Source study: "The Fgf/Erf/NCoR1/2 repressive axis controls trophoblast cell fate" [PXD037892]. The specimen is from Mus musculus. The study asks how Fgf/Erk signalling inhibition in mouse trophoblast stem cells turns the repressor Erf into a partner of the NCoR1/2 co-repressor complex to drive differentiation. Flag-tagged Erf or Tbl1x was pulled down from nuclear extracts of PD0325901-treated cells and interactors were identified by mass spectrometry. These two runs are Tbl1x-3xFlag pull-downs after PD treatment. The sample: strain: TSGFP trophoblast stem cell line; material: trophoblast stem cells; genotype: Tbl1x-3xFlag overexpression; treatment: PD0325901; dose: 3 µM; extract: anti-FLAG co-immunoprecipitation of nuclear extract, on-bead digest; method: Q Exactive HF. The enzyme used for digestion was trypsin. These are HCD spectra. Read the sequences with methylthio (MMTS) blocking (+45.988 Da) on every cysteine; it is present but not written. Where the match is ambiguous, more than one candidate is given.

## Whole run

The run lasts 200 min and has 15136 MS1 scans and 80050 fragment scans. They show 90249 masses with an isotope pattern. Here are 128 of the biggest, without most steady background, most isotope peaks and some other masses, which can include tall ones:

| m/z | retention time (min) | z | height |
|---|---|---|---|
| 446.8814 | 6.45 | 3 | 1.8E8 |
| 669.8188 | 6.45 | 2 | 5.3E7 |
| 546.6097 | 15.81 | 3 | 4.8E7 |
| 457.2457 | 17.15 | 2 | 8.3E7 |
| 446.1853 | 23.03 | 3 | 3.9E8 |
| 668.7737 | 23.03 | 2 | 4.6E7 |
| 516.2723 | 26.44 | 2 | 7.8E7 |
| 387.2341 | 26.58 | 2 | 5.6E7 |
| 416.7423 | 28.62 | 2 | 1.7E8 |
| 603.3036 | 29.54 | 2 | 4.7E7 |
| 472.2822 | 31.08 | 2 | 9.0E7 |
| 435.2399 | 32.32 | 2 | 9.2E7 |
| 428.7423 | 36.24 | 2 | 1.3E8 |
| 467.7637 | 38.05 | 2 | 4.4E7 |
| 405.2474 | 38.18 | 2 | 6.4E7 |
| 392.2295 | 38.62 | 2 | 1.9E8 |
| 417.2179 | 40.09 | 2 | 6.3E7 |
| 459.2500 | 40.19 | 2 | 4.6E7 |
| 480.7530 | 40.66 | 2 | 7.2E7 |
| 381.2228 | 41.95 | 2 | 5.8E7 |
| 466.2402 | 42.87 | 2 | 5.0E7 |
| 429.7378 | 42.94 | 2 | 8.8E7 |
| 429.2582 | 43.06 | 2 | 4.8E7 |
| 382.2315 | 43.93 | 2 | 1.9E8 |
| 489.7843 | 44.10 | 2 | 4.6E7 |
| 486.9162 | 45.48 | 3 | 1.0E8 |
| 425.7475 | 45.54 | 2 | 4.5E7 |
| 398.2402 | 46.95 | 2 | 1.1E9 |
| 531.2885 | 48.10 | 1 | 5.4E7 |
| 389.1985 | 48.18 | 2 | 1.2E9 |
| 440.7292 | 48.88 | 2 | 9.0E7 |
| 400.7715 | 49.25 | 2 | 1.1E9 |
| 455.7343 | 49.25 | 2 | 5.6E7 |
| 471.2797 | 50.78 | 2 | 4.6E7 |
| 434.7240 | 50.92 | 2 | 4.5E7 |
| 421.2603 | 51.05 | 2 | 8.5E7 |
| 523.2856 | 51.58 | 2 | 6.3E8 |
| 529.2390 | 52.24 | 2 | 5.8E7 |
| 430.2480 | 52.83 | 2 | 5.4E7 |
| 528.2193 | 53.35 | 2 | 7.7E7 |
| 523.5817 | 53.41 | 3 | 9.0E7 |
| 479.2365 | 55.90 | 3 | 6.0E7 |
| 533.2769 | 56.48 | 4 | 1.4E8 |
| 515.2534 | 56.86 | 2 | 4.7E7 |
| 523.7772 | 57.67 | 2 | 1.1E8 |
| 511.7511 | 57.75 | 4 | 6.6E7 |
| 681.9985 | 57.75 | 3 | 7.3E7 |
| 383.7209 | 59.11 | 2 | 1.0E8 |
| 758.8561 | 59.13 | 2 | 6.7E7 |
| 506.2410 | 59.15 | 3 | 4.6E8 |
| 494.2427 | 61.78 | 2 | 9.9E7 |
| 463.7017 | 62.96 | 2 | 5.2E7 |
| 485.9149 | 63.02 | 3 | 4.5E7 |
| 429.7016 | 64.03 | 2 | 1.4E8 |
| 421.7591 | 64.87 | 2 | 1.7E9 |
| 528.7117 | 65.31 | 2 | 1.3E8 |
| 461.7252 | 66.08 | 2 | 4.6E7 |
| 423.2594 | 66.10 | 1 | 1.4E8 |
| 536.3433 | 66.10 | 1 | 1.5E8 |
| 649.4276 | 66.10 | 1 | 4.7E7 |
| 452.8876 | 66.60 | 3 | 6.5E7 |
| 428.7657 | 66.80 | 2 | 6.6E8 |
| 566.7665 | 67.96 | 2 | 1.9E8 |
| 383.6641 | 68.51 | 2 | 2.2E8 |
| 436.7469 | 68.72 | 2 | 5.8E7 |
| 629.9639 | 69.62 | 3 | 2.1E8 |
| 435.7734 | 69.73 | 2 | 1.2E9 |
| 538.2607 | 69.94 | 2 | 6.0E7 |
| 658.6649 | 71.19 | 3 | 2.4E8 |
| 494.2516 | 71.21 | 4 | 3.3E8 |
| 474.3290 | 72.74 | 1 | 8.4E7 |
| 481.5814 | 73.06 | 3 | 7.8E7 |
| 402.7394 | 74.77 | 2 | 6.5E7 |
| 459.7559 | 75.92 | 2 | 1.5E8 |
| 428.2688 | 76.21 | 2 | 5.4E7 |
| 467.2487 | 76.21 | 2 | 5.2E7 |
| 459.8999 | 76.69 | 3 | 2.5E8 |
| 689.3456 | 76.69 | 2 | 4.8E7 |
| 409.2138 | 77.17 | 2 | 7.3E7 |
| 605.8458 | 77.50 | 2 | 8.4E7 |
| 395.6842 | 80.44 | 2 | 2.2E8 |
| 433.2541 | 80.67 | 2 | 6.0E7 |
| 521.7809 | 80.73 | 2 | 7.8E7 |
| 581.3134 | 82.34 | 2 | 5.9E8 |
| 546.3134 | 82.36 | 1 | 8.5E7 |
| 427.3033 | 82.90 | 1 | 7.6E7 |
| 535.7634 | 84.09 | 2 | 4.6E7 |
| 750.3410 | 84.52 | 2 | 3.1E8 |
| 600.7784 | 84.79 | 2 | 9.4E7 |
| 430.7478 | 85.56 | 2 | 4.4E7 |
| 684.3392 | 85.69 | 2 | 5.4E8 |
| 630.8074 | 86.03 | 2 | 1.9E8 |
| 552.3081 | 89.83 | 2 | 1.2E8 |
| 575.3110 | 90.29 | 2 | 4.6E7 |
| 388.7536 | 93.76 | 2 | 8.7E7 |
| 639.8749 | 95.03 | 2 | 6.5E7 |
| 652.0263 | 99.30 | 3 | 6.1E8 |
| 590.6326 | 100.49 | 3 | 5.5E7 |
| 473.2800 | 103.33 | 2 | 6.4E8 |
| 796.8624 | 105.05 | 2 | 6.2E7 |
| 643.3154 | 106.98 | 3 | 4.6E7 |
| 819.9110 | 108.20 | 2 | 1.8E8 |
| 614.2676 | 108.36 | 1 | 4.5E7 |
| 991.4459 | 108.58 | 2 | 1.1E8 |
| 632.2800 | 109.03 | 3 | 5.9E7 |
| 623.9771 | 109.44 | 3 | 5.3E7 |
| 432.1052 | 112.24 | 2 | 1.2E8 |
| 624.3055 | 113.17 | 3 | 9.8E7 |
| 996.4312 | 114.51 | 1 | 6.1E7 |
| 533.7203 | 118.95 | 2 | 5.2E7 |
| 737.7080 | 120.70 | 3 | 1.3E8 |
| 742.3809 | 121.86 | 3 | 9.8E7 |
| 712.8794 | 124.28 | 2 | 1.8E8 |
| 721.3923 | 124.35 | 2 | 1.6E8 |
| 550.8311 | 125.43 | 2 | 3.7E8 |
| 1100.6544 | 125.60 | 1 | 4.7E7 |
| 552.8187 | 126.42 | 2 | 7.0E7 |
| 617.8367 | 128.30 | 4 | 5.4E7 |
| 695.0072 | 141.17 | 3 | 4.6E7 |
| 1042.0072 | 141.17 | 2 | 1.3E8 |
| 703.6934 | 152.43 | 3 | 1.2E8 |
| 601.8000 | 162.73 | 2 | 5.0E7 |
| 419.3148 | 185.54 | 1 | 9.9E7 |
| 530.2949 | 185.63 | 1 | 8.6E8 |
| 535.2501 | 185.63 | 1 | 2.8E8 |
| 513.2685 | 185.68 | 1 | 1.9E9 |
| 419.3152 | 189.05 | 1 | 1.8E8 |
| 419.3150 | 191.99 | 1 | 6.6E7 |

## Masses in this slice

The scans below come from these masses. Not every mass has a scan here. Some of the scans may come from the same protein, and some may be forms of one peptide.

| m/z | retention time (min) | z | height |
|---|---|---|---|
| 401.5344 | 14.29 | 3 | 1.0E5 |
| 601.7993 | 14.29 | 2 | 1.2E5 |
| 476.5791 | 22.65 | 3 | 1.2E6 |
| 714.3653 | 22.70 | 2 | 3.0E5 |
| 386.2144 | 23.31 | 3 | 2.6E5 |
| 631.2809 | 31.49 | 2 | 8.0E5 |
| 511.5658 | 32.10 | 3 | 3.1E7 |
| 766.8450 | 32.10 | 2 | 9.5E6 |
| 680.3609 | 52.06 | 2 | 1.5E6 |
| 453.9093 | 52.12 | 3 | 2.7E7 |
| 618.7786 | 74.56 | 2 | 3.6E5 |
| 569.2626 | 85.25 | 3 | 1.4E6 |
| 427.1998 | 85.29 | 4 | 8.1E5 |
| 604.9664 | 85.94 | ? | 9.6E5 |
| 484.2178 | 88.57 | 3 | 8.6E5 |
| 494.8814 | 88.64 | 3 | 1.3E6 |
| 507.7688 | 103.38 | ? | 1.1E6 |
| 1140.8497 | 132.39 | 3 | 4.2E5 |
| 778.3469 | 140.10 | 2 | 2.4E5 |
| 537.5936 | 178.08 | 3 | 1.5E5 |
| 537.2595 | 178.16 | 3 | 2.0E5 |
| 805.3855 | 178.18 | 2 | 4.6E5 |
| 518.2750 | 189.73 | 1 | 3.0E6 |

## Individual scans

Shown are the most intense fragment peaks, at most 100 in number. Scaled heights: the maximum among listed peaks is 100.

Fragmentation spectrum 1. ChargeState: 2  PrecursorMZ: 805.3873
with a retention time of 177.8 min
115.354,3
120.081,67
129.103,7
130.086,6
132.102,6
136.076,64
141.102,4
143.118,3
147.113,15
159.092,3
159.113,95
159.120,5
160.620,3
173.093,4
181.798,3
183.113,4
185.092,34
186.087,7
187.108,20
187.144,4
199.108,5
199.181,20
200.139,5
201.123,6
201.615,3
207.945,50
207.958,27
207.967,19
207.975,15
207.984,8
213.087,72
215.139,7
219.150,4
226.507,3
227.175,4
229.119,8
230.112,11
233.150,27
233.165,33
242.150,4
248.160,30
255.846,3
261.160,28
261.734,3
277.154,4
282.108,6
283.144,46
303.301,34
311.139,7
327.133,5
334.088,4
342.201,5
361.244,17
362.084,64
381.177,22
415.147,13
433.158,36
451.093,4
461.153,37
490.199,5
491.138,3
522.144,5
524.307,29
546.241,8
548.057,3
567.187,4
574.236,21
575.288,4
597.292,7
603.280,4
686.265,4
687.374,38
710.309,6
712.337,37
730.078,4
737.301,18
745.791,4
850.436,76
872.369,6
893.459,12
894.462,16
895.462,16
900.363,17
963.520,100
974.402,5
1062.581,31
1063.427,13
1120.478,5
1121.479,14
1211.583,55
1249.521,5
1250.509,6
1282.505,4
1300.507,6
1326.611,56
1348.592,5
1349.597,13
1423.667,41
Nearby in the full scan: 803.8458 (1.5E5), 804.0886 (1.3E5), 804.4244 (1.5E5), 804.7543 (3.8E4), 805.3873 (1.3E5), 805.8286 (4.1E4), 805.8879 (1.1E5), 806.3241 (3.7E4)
Peak annotations:
m/z 147.113: y1 +K
m/z 248.160: y2 +T
m/z 361.244: y3 +L
m/z 524.307: y4 +Y
m/z 687.374: y5 +Y
m/z 850.436: y6 +Y
m/z 963.520: y7 +L
m/z 1062.581: y8 +V
m/z 1211.583: y9 +C
m/z 1326.611: y10 +D
m/z 1423.667: y11 +P
m/z 712.337: y11(2+)
m/z 187.108: b2 +SV
m/z 1249.521: b10
m/z 129.103: y1-18
m/z 130.086: y1-17
m/z 597.292: y9-18(2+)
m/z 381.177: b4-18
m/z 159.113: a2
m/z 185.092: int(PD-28)
m/z 187.144: int(LT-28)
m/z 213.087: int(PD)
m/z 215.139: int(LT)
m/z 277.154: int(LY)
m/z 327.133: int(YY)
m/z 362.084: int(PDC)
m/z 461.153: int(VPDC)
m/z 490.199: int(YYY)
m/z 574.236: int(PDCVL)
m/z 603.280: int(LYYY)
m/z 737.301: int(PDCVLY)
m/z 136.076: imm Y
Hits: {"SVPDCVLYYYLTK": 0.99}

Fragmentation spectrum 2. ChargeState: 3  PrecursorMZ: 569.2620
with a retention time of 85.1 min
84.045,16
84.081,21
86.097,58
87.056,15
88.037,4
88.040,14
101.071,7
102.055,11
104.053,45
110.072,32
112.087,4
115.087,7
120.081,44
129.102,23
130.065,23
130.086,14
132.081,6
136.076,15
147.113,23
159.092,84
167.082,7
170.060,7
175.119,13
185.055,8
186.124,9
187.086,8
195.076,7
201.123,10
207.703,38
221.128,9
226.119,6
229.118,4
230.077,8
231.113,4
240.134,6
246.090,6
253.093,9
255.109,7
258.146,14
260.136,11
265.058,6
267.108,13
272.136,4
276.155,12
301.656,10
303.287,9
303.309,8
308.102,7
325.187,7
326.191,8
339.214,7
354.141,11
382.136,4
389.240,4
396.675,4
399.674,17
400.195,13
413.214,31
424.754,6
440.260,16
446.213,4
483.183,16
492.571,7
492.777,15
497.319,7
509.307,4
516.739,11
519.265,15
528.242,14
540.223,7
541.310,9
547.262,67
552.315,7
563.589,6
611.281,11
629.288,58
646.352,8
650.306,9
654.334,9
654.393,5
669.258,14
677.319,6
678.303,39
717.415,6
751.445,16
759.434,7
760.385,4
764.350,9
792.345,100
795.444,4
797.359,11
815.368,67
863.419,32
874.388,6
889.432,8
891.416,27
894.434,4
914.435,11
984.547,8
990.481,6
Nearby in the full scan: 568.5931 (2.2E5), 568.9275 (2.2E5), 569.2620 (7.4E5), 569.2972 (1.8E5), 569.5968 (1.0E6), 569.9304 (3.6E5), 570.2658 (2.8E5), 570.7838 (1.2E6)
Peak annotations:
m/z 147.113: y1 +K
m/z 276.155: y2 +E
m/z 413.214: y3 +H
m/z 528.242: y4 +D
m/z 629.288: y5 +T
m/z 815.368: y6 +W
m/z 914.435: y7 +V
m/z 272.136: b2 +DR
m/z 400.195: b3 +Q
m/z 547.262: b4 +F
m/z 678.303: b5 +M
m/z 792.345: b6 +N
m/z 396.675: b6(2+)
m/z 891.416: b7 +V
m/z 446.213: b7(2+)
m/z 129.102: y1-18
m/z 130.086: y1-17
m/z 258.146: y2-18
m/z 611.281: y5-18
m/z 797.359: y6-18
m/z 399.674: y6-17(2+)
m/z 255.109: b2-17
m/z 874.388: b7-17
m/z 88.040: a1
m/z 519.265: a4
m/z 650.306: a5
m/z 764.350: a6
m/z 863.419: a7
m/z 563.589: prec-17(3+)
m/z 246.090: int(MN)
m/z 253.093: int(DH)
m/z 267.108: int(HE)
m/z 354.141: int(TDH)
m/z 382.136: int(DHE)
m/z 483.183: int(TDHE)
m/z 540.223: int(WTDH)
m/z 84.045: imm E-18
m/z 84.081: imm K-17
m/z 87.056: imm N
m/z 101.071: imm Q
m/z 102.055: imm E
m/z 104.053: imm M
m/z 110.072: imm H
m/z 112.087: imm R-17
m/z 120.081: imm F
m/z 159.092: imm W
Hits: {"DRQFMNVWTDHEK": 0.99}

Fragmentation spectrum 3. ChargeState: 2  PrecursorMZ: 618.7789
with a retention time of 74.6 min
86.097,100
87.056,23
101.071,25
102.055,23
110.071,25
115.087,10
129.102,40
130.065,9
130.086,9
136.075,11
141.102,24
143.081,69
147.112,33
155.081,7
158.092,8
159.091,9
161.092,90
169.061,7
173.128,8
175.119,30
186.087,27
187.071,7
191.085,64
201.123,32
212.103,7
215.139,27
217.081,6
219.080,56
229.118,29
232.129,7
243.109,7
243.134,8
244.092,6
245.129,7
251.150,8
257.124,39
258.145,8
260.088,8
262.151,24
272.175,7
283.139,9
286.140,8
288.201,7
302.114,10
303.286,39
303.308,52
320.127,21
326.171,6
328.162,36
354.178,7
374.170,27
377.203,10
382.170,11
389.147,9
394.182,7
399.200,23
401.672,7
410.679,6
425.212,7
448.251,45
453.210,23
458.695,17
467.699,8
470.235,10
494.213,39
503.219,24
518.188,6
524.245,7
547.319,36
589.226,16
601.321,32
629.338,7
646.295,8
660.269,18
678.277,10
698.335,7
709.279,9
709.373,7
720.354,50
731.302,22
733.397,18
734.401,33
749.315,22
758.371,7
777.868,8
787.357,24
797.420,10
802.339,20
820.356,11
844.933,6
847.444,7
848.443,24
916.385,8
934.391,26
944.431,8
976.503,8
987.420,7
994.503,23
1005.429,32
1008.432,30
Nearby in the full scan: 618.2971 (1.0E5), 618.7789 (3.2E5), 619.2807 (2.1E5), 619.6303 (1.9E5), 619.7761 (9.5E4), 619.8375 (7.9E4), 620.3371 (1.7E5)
Peak annotations:
m/z 161.092: y2 +AA
m/z 232.129: y3 +A
m/z 219.080: b2 +SM
m/z 320.127: b3 +T
m/z 678.277: b7
m/z 749.315: b8 +A
m/z 820.356: b9 +A
m/z 934.391: b10 +N
m/z 1005.429: b11 +A
m/z 143.081: y2-18
m/z 302.114: b3-18
m/z 389.147: b4-18
m/z 518.188: b5-18
m/z 589.226: b6-18
m/z 660.269: b7-18
m/z 731.302: b8-18
m/z 802.339: b9-18
m/z 916.385: b10-18
m/z 987.420: b11-18
m/z 191.085: a2
m/z 257.124: int(AAN)
m/z 328.162: int(AAAN)
m/z 87.056: imm N
m/z 102.055: imm E
Hits: {"SMTSEAAAANAAAA": 0.99}

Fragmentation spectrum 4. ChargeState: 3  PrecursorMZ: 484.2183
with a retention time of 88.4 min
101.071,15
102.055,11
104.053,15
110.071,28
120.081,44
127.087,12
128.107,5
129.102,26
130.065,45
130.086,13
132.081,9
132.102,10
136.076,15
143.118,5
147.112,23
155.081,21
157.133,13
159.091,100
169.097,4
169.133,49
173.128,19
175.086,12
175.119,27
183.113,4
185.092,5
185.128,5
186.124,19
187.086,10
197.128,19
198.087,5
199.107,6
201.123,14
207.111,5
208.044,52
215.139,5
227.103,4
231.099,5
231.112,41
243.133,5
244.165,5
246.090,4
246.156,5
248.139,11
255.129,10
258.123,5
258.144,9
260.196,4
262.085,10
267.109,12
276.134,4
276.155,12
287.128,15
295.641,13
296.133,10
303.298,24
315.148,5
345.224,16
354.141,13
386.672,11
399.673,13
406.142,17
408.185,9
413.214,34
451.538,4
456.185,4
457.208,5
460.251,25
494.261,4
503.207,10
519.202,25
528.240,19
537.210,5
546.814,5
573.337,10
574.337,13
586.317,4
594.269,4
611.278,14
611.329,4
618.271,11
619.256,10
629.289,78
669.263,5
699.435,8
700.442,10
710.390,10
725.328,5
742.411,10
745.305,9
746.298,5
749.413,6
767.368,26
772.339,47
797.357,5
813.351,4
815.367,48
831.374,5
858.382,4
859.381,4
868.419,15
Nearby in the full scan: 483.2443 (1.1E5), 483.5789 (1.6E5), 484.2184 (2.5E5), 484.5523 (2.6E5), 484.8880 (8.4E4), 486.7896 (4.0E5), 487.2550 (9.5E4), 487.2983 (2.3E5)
Compared with scan 2, the neutral mass is about 255.13 Da lighter. Recurring here: scan 2's y1, y2, y3, y4, y5 and y6. Shifted by that mass: that scan's b6 to 537.210 (b4 here).
Peak annotations:
m/z 147.112: y1 +K
m/z 276.155: y2 +E
m/z 413.214: y3 +H
m/z 207.111: y3(2+)
m/z 528.240: y4 +D
m/z 629.289: y5 +T
m/z 315.148: y5(2+)
m/z 815.367: y6 +W
m/z 408.185: y6(2+)
m/z 276.134: b2 +QF
m/z 537.210: b4 +M[Oxidation]N
m/z 129.102: y1-18
m/z 130.086: y1-17
m/z 258.144: y2-18
m/z 611.278: y5-18
m/z 797.357: y6-18
m/z 399.673: y6-17(2+)
m/z 258.123: b2-18
m/z 406.142: b3-17
m/z 519.202: b4-18
m/z 618.271: b5-18
m/z 619.256: b5-17
m/z 101.071: a1
m/z 248.139: a2
m/z 354.141: int(TDH)
m/z 102.055: imm E
m/z 104.053: imm M
m/z 110.071: imm H
m/z 120.081: imm F
m/z 159.091: imm W
Hits: {"QFM[Oxidation]NVWTDHEK": 0.99}

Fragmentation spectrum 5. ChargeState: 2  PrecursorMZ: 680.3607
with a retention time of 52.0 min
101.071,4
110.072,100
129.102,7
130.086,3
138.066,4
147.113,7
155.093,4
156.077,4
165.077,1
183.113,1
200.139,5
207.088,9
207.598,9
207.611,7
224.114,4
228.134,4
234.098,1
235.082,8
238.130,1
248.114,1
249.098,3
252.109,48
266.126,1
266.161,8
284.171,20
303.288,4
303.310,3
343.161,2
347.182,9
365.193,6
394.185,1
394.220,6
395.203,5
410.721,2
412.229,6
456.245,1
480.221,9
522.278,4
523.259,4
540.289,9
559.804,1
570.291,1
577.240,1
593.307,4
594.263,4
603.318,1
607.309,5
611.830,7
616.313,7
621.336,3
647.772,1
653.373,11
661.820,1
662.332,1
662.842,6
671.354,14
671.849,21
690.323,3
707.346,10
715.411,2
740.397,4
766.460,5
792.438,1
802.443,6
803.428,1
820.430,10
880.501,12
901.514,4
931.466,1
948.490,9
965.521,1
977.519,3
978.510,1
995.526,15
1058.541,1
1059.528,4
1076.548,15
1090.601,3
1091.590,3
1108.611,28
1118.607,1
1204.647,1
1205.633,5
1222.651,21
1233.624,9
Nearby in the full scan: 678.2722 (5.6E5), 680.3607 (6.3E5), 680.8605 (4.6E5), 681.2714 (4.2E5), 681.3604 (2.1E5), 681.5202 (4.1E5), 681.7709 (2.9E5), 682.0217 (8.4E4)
Peak annotations:
m/z 147.113: y1 +K
m/z 284.171: y2 +H
m/z 412.229: y3 +Q
m/z 540.289: y4 +Q
m/z 653.373: y5 +L
m/z 766.460: y6 +L
m/z 880.501: y7 +N
m/z 995.526: y8 +D
m/z 1108.611: y9 +L
m/z 1222.651: y10 +N
m/z 611.830: y10(2+)
m/z 252.109: b2 +HN
m/z 365.193: b3 +L
m/z 480.221: b4 +D
m/z 594.263: b5 +N
m/z 707.346: b6 +L
m/z 820.430: b7 +L
m/z 410.721: b7(2+)
m/z 948.490: b8 +Q
m/z 1076.548: b9 +Q
m/z 607.309: b10(2+) +H
m/z 129.102: y1-18
m/z 130.086: y1-17
m/z 266.161: y2-18
m/z 394.220: y3-18
m/z 395.203: y3-17
m/z 522.278: y4-18
m/z 523.259: y4-17
m/z 977.519: y8-18
m/z 1090.601: y9-18
m/z 1091.590: y9-17
m/z 1204.647: y10-18
m/z 1205.633: y10-17
m/z 603.318: y10-17(2+)
m/z 234.098: b2-18
m/z 235.082: b2-17
m/z 347.182: b3-18
m/z 577.240: b5-17
m/z 690.323: b6-17
m/z 931.466: b8-17
m/z 1058.541: b9-18
m/z 1059.528: b9-17
m/z 224.114: a2
m/z 792.438: a7
m/z 671.354: prec-18(2+)
m/z 671.849: prec-17(2+)
m/z 200.139: int(NL-28)
m/z 228.134: int(NL)
m/z 238.130: int(QH-28)
m/z 266.126: int(QH)
m/z 343.161: int(NLD)
m/z 394.185: int(QQH)
m/z 456.245: int(LDNL)
m/z 101.071: imm Q
m/z 110.072: imm H
Hits: {"HNLDNLLQQHK": 0.99}

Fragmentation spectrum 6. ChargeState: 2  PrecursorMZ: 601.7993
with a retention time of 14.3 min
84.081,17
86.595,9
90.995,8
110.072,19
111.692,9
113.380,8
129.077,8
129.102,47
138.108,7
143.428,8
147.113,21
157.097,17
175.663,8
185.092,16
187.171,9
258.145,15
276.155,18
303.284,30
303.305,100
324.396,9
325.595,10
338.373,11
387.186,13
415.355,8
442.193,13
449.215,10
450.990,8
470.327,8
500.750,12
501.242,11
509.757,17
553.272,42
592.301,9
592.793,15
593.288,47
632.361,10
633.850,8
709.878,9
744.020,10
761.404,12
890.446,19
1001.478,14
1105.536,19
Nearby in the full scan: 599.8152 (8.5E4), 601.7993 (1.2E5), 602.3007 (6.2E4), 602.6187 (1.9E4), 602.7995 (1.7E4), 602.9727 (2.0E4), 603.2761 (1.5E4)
Peak annotations:
m/z 147.113: y1 +K
m/z 276.155: y2 +E
m/z 632.361: y5 +KVE
m/z 761.404: y6 +E
m/z 890.446: y7 +E
m/z 509.757: y8(2+) +Q
m/z 1105.536: y9 +S
m/z 553.272: y9(2+)
m/z 185.092: b2 +PS
m/z 442.193: b4 +QE
m/z 129.102: y1-18
m/z 258.145: y2-18
m/z 387.186: y3-18
m/z 1001.478: y8-17
m/z 500.750: y8-18(2+)
m/z 501.242: y8-17(2+)
m/z 157.097: a2
m/z 592.793: prec-18(2+)
m/z 593.288: prec-17(2+)
m/z 84.081: imm K-17
Hits: {"PSQEEKVEEK": 0.99}

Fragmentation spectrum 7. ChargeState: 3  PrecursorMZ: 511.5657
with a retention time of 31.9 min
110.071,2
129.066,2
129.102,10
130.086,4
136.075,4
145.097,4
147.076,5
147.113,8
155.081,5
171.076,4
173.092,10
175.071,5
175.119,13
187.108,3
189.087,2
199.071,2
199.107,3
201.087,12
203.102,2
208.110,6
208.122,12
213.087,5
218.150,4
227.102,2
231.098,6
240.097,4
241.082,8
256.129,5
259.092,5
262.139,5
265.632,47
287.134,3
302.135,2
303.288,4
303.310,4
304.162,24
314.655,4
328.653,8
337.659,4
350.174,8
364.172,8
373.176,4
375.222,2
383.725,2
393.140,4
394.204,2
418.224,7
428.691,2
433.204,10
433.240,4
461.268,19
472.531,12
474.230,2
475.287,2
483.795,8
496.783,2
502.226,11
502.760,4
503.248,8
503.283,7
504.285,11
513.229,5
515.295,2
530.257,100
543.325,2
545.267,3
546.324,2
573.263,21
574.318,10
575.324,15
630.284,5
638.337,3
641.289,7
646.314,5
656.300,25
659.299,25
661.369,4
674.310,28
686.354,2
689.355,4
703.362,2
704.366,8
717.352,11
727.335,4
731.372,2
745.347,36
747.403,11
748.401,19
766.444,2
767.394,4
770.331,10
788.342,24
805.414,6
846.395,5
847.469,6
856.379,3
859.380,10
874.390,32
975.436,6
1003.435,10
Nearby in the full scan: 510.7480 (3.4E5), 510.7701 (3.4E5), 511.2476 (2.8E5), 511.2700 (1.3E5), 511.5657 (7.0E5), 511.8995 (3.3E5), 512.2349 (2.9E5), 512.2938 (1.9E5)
Peak annotations:
m/z 175.119: y1 +R
m/z 304.162: y2 +E
m/z 433.204: y3 +E
m/z 530.257: y4 +P
m/z 265.632: y4(2+)
m/z 659.299: y5 +E
m/z 788.342: y6 +E
m/z 859.380: y7 +A
m/z 502.226: b4
m/z 573.263: b5 +A
m/z 287.134: b5(2+)
m/z 674.310: b6 +T
m/z 337.659: b6(2+)
m/z 745.347: b7 +A
m/z 874.390: b8 +E
m/z 1003.435: b9 +E
m/z 513.229: y4-17
m/z 641.289: y5-18
m/z 770.331: y6-18
m/z 656.300: b6-18
m/z 328.653: b6-18(2+)
m/z 727.335: b7-18
m/z 364.172: b7-18(2+)
m/z 856.379: b8-18
m/z 428.691: b8-18(2+)
m/z 474.230: a4
m/z 545.267: a5
m/z 646.314: a6
m/z 717.352: a7
m/z 846.395: a8
m/z 975.436: a9
m/z 145.097: int(AT-28)
m/z 155.081: int(AT-18)
m/z 173.092: int(AT)
m/z 199.107: int(EP-28)
m/z 201.087: int(EA)
m/z 203.102: int(TE-28)
m/z 213.087: int(TE-18)
m/z 227.102: int(EP)
m/z 231.098: int(TE)
m/z 241.082: int(EE-18)
m/z 259.092: int(EE)
m/z 302.135: int(TEA)
Hits: {"DRTEATAEEPEER": 0.99}
Another precursor seems to contribute: ESTEAGALDK, 2+, precursor 510.75. Ions: y1 147.113, y2 262.139, y3 375.222, y5 503.283, y6 574.318, y7 703.362

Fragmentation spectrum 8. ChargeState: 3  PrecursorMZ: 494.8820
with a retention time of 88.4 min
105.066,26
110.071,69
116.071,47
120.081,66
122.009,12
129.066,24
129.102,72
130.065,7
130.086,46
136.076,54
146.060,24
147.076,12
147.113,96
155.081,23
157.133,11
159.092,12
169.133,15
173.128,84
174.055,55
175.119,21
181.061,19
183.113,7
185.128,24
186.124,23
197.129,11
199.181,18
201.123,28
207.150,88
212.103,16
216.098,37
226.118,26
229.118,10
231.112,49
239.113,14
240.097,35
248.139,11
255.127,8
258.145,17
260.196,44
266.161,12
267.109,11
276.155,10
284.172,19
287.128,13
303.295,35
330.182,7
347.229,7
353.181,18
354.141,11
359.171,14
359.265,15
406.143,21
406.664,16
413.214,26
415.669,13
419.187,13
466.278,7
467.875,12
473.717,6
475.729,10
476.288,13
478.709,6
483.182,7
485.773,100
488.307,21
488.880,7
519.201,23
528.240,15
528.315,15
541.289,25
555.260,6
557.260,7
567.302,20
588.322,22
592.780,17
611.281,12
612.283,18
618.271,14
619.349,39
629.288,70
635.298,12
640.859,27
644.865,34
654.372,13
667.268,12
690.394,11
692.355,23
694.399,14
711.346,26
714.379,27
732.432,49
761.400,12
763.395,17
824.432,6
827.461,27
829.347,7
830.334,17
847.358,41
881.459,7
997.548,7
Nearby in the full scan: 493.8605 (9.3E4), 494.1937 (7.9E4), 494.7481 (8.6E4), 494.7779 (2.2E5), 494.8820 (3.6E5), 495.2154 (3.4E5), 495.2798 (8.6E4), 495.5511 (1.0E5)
Compared with scan 4, this peptide measures about 31.99 Da heavier. Shared peaks include that scan's y1, y2, y3, y4 and y5. Shifted by that mass: scan 4's y6 to 847.358.
Peak annotations:
m/z 147.113: y1 +K
m/z 276.155: y2 +E
m/z 413.214: y3 +H
m/z 528.240: y4 +D
m/z 629.288: y5 +T
m/z 847.358: y6 +W[Dioxidation]
m/z 473.717: y7(2+) +V
m/z 129.102: y1-18
m/z 130.086: y1-17
m/z 258.145: y2-18
m/z 611.281: y5-18
m/z 829.347: y6-18
m/z 830.334: y6-17
m/z 415.669: y6-17(2+)
m/z 359.171: b3-64
m/z 406.143: b3-17
m/z 519.201: b4-18
m/z 618.271: b5-18
m/z 248.139: a2
m/z 488.880: prec-18(3+)
m/z 354.141: int(TDH)
m/z 483.182: int(TDHE)
m/z 110.071: imm H
m/z 120.081: imm F
m/z 159.092: imm W
Hits: {"QFM[Oxidation]NVW[Dioxidation]TDHEK": 0.90}

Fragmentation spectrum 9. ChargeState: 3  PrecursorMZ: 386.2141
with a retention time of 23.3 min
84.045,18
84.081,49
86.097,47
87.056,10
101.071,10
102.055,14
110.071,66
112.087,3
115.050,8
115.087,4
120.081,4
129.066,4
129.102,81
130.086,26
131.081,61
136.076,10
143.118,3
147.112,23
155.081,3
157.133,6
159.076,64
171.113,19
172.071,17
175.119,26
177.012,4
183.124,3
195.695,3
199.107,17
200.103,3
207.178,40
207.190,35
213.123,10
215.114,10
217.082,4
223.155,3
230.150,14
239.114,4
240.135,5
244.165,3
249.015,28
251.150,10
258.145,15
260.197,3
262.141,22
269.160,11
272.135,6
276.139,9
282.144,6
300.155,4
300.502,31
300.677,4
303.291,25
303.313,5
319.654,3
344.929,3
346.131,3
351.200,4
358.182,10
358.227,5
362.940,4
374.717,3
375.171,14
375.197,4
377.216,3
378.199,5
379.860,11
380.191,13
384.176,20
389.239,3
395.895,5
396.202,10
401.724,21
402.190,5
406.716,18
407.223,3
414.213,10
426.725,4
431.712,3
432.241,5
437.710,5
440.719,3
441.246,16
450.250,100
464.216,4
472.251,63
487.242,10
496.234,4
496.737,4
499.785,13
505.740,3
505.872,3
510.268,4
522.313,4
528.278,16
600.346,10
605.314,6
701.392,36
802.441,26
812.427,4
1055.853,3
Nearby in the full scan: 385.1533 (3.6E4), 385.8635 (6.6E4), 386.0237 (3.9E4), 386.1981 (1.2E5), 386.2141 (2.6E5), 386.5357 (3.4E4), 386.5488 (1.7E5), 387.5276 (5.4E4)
Peak annotations:
m/z 175.119: y1 +R
m/z 375.197: y3 +AE
m/z 472.251: y4 +P
m/z 600.346: y5 +K
m/z 300.677: y5(2+)
m/z 701.392: y6 +T
m/z 351.200: y6(2+)
m/z 802.441: y7 +T
m/z 401.724: y7(2+)
m/z 450.250: y8(2+) +P
m/z 300.502: y8(3+)
m/z 499.785: y9(2+) +V
m/z 159.076: b2 +SA
m/z 258.145: b3 +V
m/z 441.246: y8-18(2+)
m/z 240.135: b3-18
m/z 131.081: a2
m/z 230.150: a3
m/z 282.144: int(PTT-18)
m/z 300.155: int(PTT)
m/z 84.045: imm E-18
m/z 84.081: imm K-17
m/z 102.055: imm E
m/z 112.087: imm R-17
Hits: {"SAVPTTKPAER": 0.99}

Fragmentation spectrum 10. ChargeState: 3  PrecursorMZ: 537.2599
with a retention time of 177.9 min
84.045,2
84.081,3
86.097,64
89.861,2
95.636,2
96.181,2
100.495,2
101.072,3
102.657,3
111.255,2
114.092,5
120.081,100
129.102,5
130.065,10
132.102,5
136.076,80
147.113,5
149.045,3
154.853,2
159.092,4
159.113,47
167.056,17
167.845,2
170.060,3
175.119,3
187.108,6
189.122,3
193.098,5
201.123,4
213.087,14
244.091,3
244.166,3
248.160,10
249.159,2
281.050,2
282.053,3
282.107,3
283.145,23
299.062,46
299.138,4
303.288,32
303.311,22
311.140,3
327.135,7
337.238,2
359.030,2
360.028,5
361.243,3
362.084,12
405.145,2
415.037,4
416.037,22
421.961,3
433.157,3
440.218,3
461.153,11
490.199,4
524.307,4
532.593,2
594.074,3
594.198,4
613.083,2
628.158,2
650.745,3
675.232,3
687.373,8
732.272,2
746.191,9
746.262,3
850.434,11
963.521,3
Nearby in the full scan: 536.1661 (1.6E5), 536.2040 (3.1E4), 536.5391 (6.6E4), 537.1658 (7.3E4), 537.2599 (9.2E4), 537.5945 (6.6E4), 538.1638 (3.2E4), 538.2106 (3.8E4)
Same neutral mass as scan 1, at another charge and at about the same time. Recurring here: that scan's b2, y1, y2, y3, y4, y5, y6 and y7.
Peak annotations:
m/z 147.113: y1 +K
m/z 248.160: y2 +T
m/z 361.243: y3 +L
m/z 524.307: y4 +Y
m/z 687.373: y5 +Y
m/z 850.434: y6 +Y
m/z 963.521: y7 +L
m/z 187.108: b2 +SV
m/z 129.102: y1-18
m/z 159.113: a2
m/z 362.084: int(PDC)
m/z 440.218: int(LYY)
m/z 461.153: int(VPDC)
m/z 490.199: int(YYY)
m/z 84.081: imm K-17
m/z 86.097: imm L/I
m/z 136.076: imm Y
Hits: {"SVPDCVLYYYLTK": 0.99}

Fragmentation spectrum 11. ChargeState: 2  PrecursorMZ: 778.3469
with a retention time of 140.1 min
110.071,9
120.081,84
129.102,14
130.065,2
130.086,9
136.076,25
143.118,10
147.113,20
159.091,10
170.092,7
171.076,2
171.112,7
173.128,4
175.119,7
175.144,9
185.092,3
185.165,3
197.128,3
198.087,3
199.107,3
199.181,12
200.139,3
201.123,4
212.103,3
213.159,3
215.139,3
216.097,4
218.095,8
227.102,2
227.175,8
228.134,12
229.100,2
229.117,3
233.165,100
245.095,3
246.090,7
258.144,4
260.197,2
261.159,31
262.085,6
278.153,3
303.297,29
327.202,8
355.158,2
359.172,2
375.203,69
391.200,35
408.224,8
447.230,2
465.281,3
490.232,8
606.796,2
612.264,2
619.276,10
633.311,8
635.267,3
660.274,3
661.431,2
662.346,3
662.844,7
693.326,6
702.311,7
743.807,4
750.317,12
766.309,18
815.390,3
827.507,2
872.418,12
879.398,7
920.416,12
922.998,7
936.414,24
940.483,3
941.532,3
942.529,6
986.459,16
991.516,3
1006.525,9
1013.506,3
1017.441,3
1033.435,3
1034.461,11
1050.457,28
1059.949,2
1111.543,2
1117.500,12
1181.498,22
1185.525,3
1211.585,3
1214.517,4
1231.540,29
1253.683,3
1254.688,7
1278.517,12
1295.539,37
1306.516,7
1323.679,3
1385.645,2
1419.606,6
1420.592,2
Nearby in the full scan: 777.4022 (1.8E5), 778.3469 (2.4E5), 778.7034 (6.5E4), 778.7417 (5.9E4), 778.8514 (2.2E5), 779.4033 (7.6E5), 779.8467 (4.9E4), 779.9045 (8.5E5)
Peak annotations:
m/z 147.113: y1 +K
m/z 278.153: y2 +M
m/z 490.232: y4 +DP
m/z 619.276: y5 +E
m/z 766.309: y6 +M[Oxidation]
m/z 879.398: y7 +L
m/z 936.414: y8 +G
m/z 1050.457: y9 +N
m/z 1295.539: y11 +NM
m/z 261.159: b2 +FI
m/z 375.203: b3 +N
m/z 1181.498: b10
m/z 129.102: y1-18
m/z 130.086: y1-17
m/z 702.311: y6-64
m/z 815.390: y7-64
m/z 872.418: y8-64
m/z 986.459: y9-64
m/z 1033.435: y9-17
m/z 1117.500: y10-64
m/z 1231.540: y11-64
m/z 1278.517: y11-17
m/z 660.274: b6-17
m/z 233.165: a2
m/z 143.118: int(GL-28)
m/z 171.112: int(GL)
m/z 200.139: int(IN-28)
m/z 218.095: int(NM-28)
m/z 228.134: int(IN)
m/z 229.100: int(PM)
m/z 246.090: int(NM)
m/z 359.172: int(INM)
m/z 120.081: imm F
Hits: {"FINMNGLM[Oxidation]EDPMK": 0.90}

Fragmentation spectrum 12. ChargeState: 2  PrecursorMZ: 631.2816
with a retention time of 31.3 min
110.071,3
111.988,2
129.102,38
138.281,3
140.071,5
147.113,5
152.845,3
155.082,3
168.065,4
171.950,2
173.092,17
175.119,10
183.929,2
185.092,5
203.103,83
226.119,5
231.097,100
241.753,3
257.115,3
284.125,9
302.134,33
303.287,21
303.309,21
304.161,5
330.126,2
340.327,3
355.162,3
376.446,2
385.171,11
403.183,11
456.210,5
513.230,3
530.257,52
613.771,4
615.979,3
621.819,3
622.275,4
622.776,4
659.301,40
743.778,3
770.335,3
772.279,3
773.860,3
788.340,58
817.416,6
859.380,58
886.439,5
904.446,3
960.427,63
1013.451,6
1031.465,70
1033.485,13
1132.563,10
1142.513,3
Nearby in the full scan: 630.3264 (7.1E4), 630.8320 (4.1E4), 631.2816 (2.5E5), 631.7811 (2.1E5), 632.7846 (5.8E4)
Against scan 7, the neutral mass is about 271.13 Da lighter. Shared peaks include scan 7's y1, y2, y4, y5, y6 and y7. Shifted by that mass: scan 7's b4 to 231.097 (b2 here), b5 to 302.134 (b3 here), b6 to 403.183 (b4 here).
Peak annotations:
m/z 175.119: y1 +R
m/z 304.161: y2 +E
m/z 530.257: y4 +PE
m/z 659.301: y5 +E
m/z 788.340: y6 +E
m/z 859.380: y7 +A
m/z 960.427: y8 +T
m/z 1031.465: y9 +A
m/z 231.097: b2 +TE
m/z 302.134: b3 +A
m/z 403.183: b4 +T
m/z 513.230: y4-17
m/z 770.335: y6-18
m/z 1013.451: y9-18
m/z 284.125: b3-18
m/z 385.171: b4-18
m/z 456.210: b5-18
m/z 203.103: a2
m/z 622.275: prec-18(2+)
m/z 155.082: int(AT-18)
m/z 173.092: int(AT)
m/z 622.776: prec-18(2+) 13C
Hits: {"TEATAEEPEER": 0.99}

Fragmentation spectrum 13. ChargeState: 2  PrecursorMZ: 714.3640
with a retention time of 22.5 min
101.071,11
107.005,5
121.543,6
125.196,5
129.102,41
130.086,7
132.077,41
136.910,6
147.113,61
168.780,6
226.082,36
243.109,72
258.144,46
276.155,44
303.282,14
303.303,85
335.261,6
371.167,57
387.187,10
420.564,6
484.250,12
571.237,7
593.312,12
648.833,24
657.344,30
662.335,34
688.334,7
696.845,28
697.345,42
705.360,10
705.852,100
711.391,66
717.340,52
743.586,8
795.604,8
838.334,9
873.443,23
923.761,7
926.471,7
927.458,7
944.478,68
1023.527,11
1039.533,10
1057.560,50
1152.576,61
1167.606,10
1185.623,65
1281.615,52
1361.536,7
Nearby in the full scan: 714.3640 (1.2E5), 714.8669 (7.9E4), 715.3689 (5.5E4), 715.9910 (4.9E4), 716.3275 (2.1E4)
Peak annotations:
m/z 147.113: y1 +K
m/z 276.155: y2 +E
m/z 717.340: y6
m/z 873.443: y7 +R
m/z 944.478: y8 +A
m/z 1057.560: y9 +I
m/z 1185.623: y10 +Q
m/z 593.312: y10(2+)
m/z 657.344: y11(2+) +Q
m/z 243.109: b2 +NQ
m/z 371.167: b3 +Q
m/z 484.250: b4 +I
m/z 711.391: b6 +AR
m/z 1023.527: b9 +PSQ
m/z 1152.576: b10 +E
m/z 1281.615: b11 +E
m/z 129.102: y1-18
m/z 130.086: y1-17
m/z 258.144: y2-18
m/z 387.187: y3-18
m/z 926.471: y8-18
m/z 927.458: y8-17
m/z 1167.606: y10-18
m/z 648.833: y11-17(2+)
m/z 226.082: b2-17
m/z 705.360: prec-18(2+)
m/z 705.852: prec-17(2+)
m/z 571.237: int(PSQEE)
m/z 101.071: imm Q
Hits: {"NQQIARPSQEEK": 0.99}

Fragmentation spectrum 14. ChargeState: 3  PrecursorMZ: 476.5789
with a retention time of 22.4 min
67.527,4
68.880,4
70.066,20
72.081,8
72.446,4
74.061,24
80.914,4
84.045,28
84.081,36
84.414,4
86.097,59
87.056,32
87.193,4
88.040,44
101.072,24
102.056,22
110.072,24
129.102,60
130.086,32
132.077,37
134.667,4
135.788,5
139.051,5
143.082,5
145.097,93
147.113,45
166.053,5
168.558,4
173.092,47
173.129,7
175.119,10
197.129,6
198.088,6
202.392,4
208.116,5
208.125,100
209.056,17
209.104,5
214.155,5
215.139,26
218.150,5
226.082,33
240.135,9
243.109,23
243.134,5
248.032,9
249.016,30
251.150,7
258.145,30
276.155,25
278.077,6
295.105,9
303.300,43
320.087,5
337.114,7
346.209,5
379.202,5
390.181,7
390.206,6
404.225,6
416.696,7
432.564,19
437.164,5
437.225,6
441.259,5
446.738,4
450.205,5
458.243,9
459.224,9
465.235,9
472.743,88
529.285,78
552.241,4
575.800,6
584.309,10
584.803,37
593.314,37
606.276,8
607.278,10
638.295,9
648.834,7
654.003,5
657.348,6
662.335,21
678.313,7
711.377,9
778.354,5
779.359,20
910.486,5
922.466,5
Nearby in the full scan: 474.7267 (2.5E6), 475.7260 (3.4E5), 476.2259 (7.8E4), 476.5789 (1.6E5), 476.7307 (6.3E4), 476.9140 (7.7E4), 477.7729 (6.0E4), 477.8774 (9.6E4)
Same neutral mass as scan 13, at another charge and at about the same time. The peaks in common include that scan's b2, y1, y2, y10(2+) and y11(2+).
Peak annotations:
m/z 147.113: y1 +K
m/z 74.061: y1(2+)
m/z 276.155: y2 +E
m/z 437.225: y7(2+)
m/z 472.743: y8(2+) +A
m/z 529.285: y9(2+) +I
m/z 593.314: y10(2+) +Q
m/z 657.348: y11(2+) +Q
m/z 243.109: b2 +NQ
m/z 129.102: y1-18
m/z 130.086: y1-17
m/z 258.145: y2-18
m/z 584.309: y10-18(2+)
m/z 584.803: y10-17(2+)
m/z 648.834: y11-17(2+)
m/z 226.082: b2-17
m/z 87.056: a1
m/z 70.066: imm P
m/z 84.045: imm E-18
m/z 84.081: imm K-17
m/z 86.097: imm L/I
m/z 101.072: imm Q
m/z 102.056: imm E
Hits: {"NQQIARPSQEEK": 0.99}

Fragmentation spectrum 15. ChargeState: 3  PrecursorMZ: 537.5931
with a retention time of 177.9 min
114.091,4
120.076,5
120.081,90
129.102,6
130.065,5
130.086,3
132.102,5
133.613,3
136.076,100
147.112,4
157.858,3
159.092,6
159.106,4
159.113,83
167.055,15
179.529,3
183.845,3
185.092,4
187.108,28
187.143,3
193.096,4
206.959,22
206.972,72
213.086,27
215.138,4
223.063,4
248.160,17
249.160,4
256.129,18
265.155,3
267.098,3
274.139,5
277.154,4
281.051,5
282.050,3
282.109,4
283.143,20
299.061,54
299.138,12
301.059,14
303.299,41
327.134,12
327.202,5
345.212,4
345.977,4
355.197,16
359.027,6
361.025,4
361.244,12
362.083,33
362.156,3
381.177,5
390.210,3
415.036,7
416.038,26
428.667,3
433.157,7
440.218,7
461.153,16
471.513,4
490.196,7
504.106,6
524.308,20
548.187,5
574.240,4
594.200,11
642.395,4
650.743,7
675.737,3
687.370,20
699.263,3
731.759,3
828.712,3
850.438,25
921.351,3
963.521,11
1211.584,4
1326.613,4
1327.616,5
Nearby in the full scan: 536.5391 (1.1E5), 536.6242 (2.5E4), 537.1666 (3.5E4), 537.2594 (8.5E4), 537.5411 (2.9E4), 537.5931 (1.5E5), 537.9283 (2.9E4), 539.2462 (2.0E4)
Peak annotations:
m/z 147.112: y1 +K
m/z 248.160: y2 +T
m/z 361.244: y3 +L
m/z 524.308: y4 +Y
m/z 687.370: y5 +Y
m/z 850.438: y6 +Y
m/z 963.521: y7 +L
m/z 1211.584: y9 +CV
m/z 1326.613: y10 +D
m/z 187.108: b2 +SV
m/z 548.187: b5 +PDC
m/z 129.102: y1-18
m/z 130.086: y1-17
m/z 381.177: b4-18
m/z 159.113: a2
m/z 362.083: int(PDC)
m/z 362.156: int(CVL)
m/z 440.218: int(LYY)
m/z 461.153: int(VPDC)
m/z 490.196: int(YYY)
m/z 574.240: int(PDCVL)
m/z 136.076: imm Y
m/z 1327.616: y10 13C
Hits: {"SVPDCVLYYYLTK as its M+1 isotope": 0.99}

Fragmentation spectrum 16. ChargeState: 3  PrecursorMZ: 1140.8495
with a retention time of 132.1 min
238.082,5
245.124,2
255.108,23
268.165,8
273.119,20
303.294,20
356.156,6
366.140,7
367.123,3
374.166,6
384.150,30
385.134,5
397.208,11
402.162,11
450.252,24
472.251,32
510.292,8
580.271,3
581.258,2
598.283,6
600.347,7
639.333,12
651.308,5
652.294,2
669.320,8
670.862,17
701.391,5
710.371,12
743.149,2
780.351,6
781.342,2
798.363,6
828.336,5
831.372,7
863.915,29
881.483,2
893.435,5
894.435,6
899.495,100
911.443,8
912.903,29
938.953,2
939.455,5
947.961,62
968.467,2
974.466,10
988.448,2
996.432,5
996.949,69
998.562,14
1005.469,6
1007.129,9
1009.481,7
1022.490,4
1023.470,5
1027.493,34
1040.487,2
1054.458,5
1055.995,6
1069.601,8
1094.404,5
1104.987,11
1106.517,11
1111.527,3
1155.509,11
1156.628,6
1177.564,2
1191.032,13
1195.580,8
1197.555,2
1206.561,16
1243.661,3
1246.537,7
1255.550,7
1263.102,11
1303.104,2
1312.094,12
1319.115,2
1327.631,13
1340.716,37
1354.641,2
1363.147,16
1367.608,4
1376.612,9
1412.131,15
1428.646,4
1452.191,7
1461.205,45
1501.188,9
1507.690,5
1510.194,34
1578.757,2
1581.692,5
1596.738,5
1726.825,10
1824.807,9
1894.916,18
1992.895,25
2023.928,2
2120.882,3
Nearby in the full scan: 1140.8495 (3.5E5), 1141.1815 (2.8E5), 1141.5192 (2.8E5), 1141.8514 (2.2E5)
Against scan 9, this peptide measures about 2263.91 Da heavier. The peaks in common include that scan's y4, y5, y6 and y8(2+).
Peak annotations:
m/z 472.251: y4
m/z 600.347: y5 +K
m/z 701.391: y6 +T
m/z 899.495: y8 +PT
m/z 450.252: y8(2+)
m/z 998.562: y9 +V
m/z 1069.601: y10 +A
m/z 1156.628: y11 +S
m/z 1243.661: y12 +S
m/z 1340.716: y13 +P
m/z 670.862: y13(2+)
m/z 1578.757: y15 +AS[Phospho]
m/z 1824.807: y17 +PC
m/z 912.903: y17(2+)
m/z 1992.895: y19 +PA
m/z 996.949: y19(2+)
m/z 1054.458: y20(2+) +D
m/z 1104.987: y21(2+) +T
m/z 1155.509: y22(2+) +T
m/z 1191.032: y23(2+) +A
m/z 1255.550: y24(2+) +E
m/z 1312.094: y25(2+) +L
m/z 1376.612: y26(2+) +E
m/z 1412.131: y27(2+) +A
m/z 1510.194: y29(2+) +PV
m/z 273.119: b3 +GNT
m/z 402.162: b4 +E
m/z 598.283: b6 +PV
m/z 669.320: b7 +A
m/z 798.363: b8 +E
m/z 911.443: b9 +L
m/z 1040.487: b10 +E
m/z 1111.527: b11 +A
m/z 1428.646: b14 +TTD
m/z 1596.738: b16 +PA
m/z 881.483: y8-18
m/z 1726.825: y17-98
m/z 863.915: y17-98(2+)
m/z 1894.916: y19-98
m/z 947.961: y19-98(2+)
m/z 1005.469: y20-98(2+)
m/z 1055.995: y21-98(2+)
m/z 1106.517: y22-98(2+)
m/z 1206.561: y24-98(2+)
m/z 1246.537: y24-18(2+)
m/z 1263.102: y25-98(2+)
m/z 1327.631: y26-98(2+)
m/z 1367.608: y26-18(2+)
m/z 1363.147: y27-98(2+)
m/z 1461.205: y29-98(2+)
m/z 1501.188: y29-18(2+)
m/z 255.108: b3-18
m/z 384.150: b4-18
m/z 385.134: b4-17
m/z 580.271: b6-18
m/z 581.258: b6-17
m/z 651.308: b7-18
m/z 652.294: b7-17
m/z 780.351: b8-18
m/z 781.342: b8-17
m/z 893.435: b9-18
m/z 1023.470: b10-17
m/z 245.124: a3
m/z 374.166: a4
m/z 268.165: int(PVA)
m/z 397.208: int(EPVA)
m/z 510.292: int(PVAEL)
m/z 639.333: int(PVAELE)
Hits: {"GNTEPVAELEATTDPAPCAS[Phospho]PSSAVPTTKPAER": 0.98}

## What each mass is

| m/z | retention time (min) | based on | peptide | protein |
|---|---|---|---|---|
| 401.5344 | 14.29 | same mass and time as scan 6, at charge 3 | PSQEEKVEEK | Ncor1 |
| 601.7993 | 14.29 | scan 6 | PSQEEKVEEK | Ncor1 |
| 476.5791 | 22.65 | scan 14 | NQQIARPSQEEK | Ncor1 |
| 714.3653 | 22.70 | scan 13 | NQQIARPSQEEK | Ncor1 |
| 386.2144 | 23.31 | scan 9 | SAVPTTKPAER | Ncor1 |
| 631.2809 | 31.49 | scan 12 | TEATAEEPEER | Ncor1 |
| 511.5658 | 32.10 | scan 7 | DRTEATAEEPEER | Ncor1 |
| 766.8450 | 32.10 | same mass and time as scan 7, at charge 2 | DRTEATAEEPEER | Ncor1 |
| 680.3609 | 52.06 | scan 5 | HNLDNLLQQHK | Ncor1 |
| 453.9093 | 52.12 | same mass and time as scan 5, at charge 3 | HNLDNLLQQHK | Ncor1 |
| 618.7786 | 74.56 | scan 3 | SMTSEAAAANAAAA | Ncor1 |
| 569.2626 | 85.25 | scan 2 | DRQFMNVWTDHEK | Ncor1 |
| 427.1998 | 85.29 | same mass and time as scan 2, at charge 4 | DRQFMNVWTDHEK | Ncor1 |
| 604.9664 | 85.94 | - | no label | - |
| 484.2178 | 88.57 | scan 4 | QFM[Oxidation]NVWTDHEK | Ncor1 |
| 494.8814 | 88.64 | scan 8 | QFM[Oxidation]NVW[Dioxidation]TDHEK | Ncor1 |
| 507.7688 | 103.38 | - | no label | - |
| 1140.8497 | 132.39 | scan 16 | GNTEPVAELEATTDPAPCAS[Phospho]PSSAVPTTKPAER | Ncor1 |
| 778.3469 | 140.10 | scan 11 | FINMNGLM[Oxidation]EDPMK | Ncor1 |
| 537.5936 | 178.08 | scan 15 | SVPDCVLYYYLTK as its M+1 isotope | Ncor1 |
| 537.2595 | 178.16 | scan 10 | SVPDCVLYYYLTK | Ncor1 |
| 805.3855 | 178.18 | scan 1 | SVPDCVLYYYLTK | Ncor1 |
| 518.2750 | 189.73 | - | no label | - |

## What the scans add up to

- Scans 1, 2, 3, 4, 5, 6, 7, 8, 9, 10, 11, 12, 13, 14, 15 and 16: 12 peptides of Nuclear receptor corepressor 1 (Ncor1, Q60974). These scans cover residues 417-429, 433-445, 470-482, 502-517, 552-564, 588-601, 672-682 and 760-792 of its 2453 residues.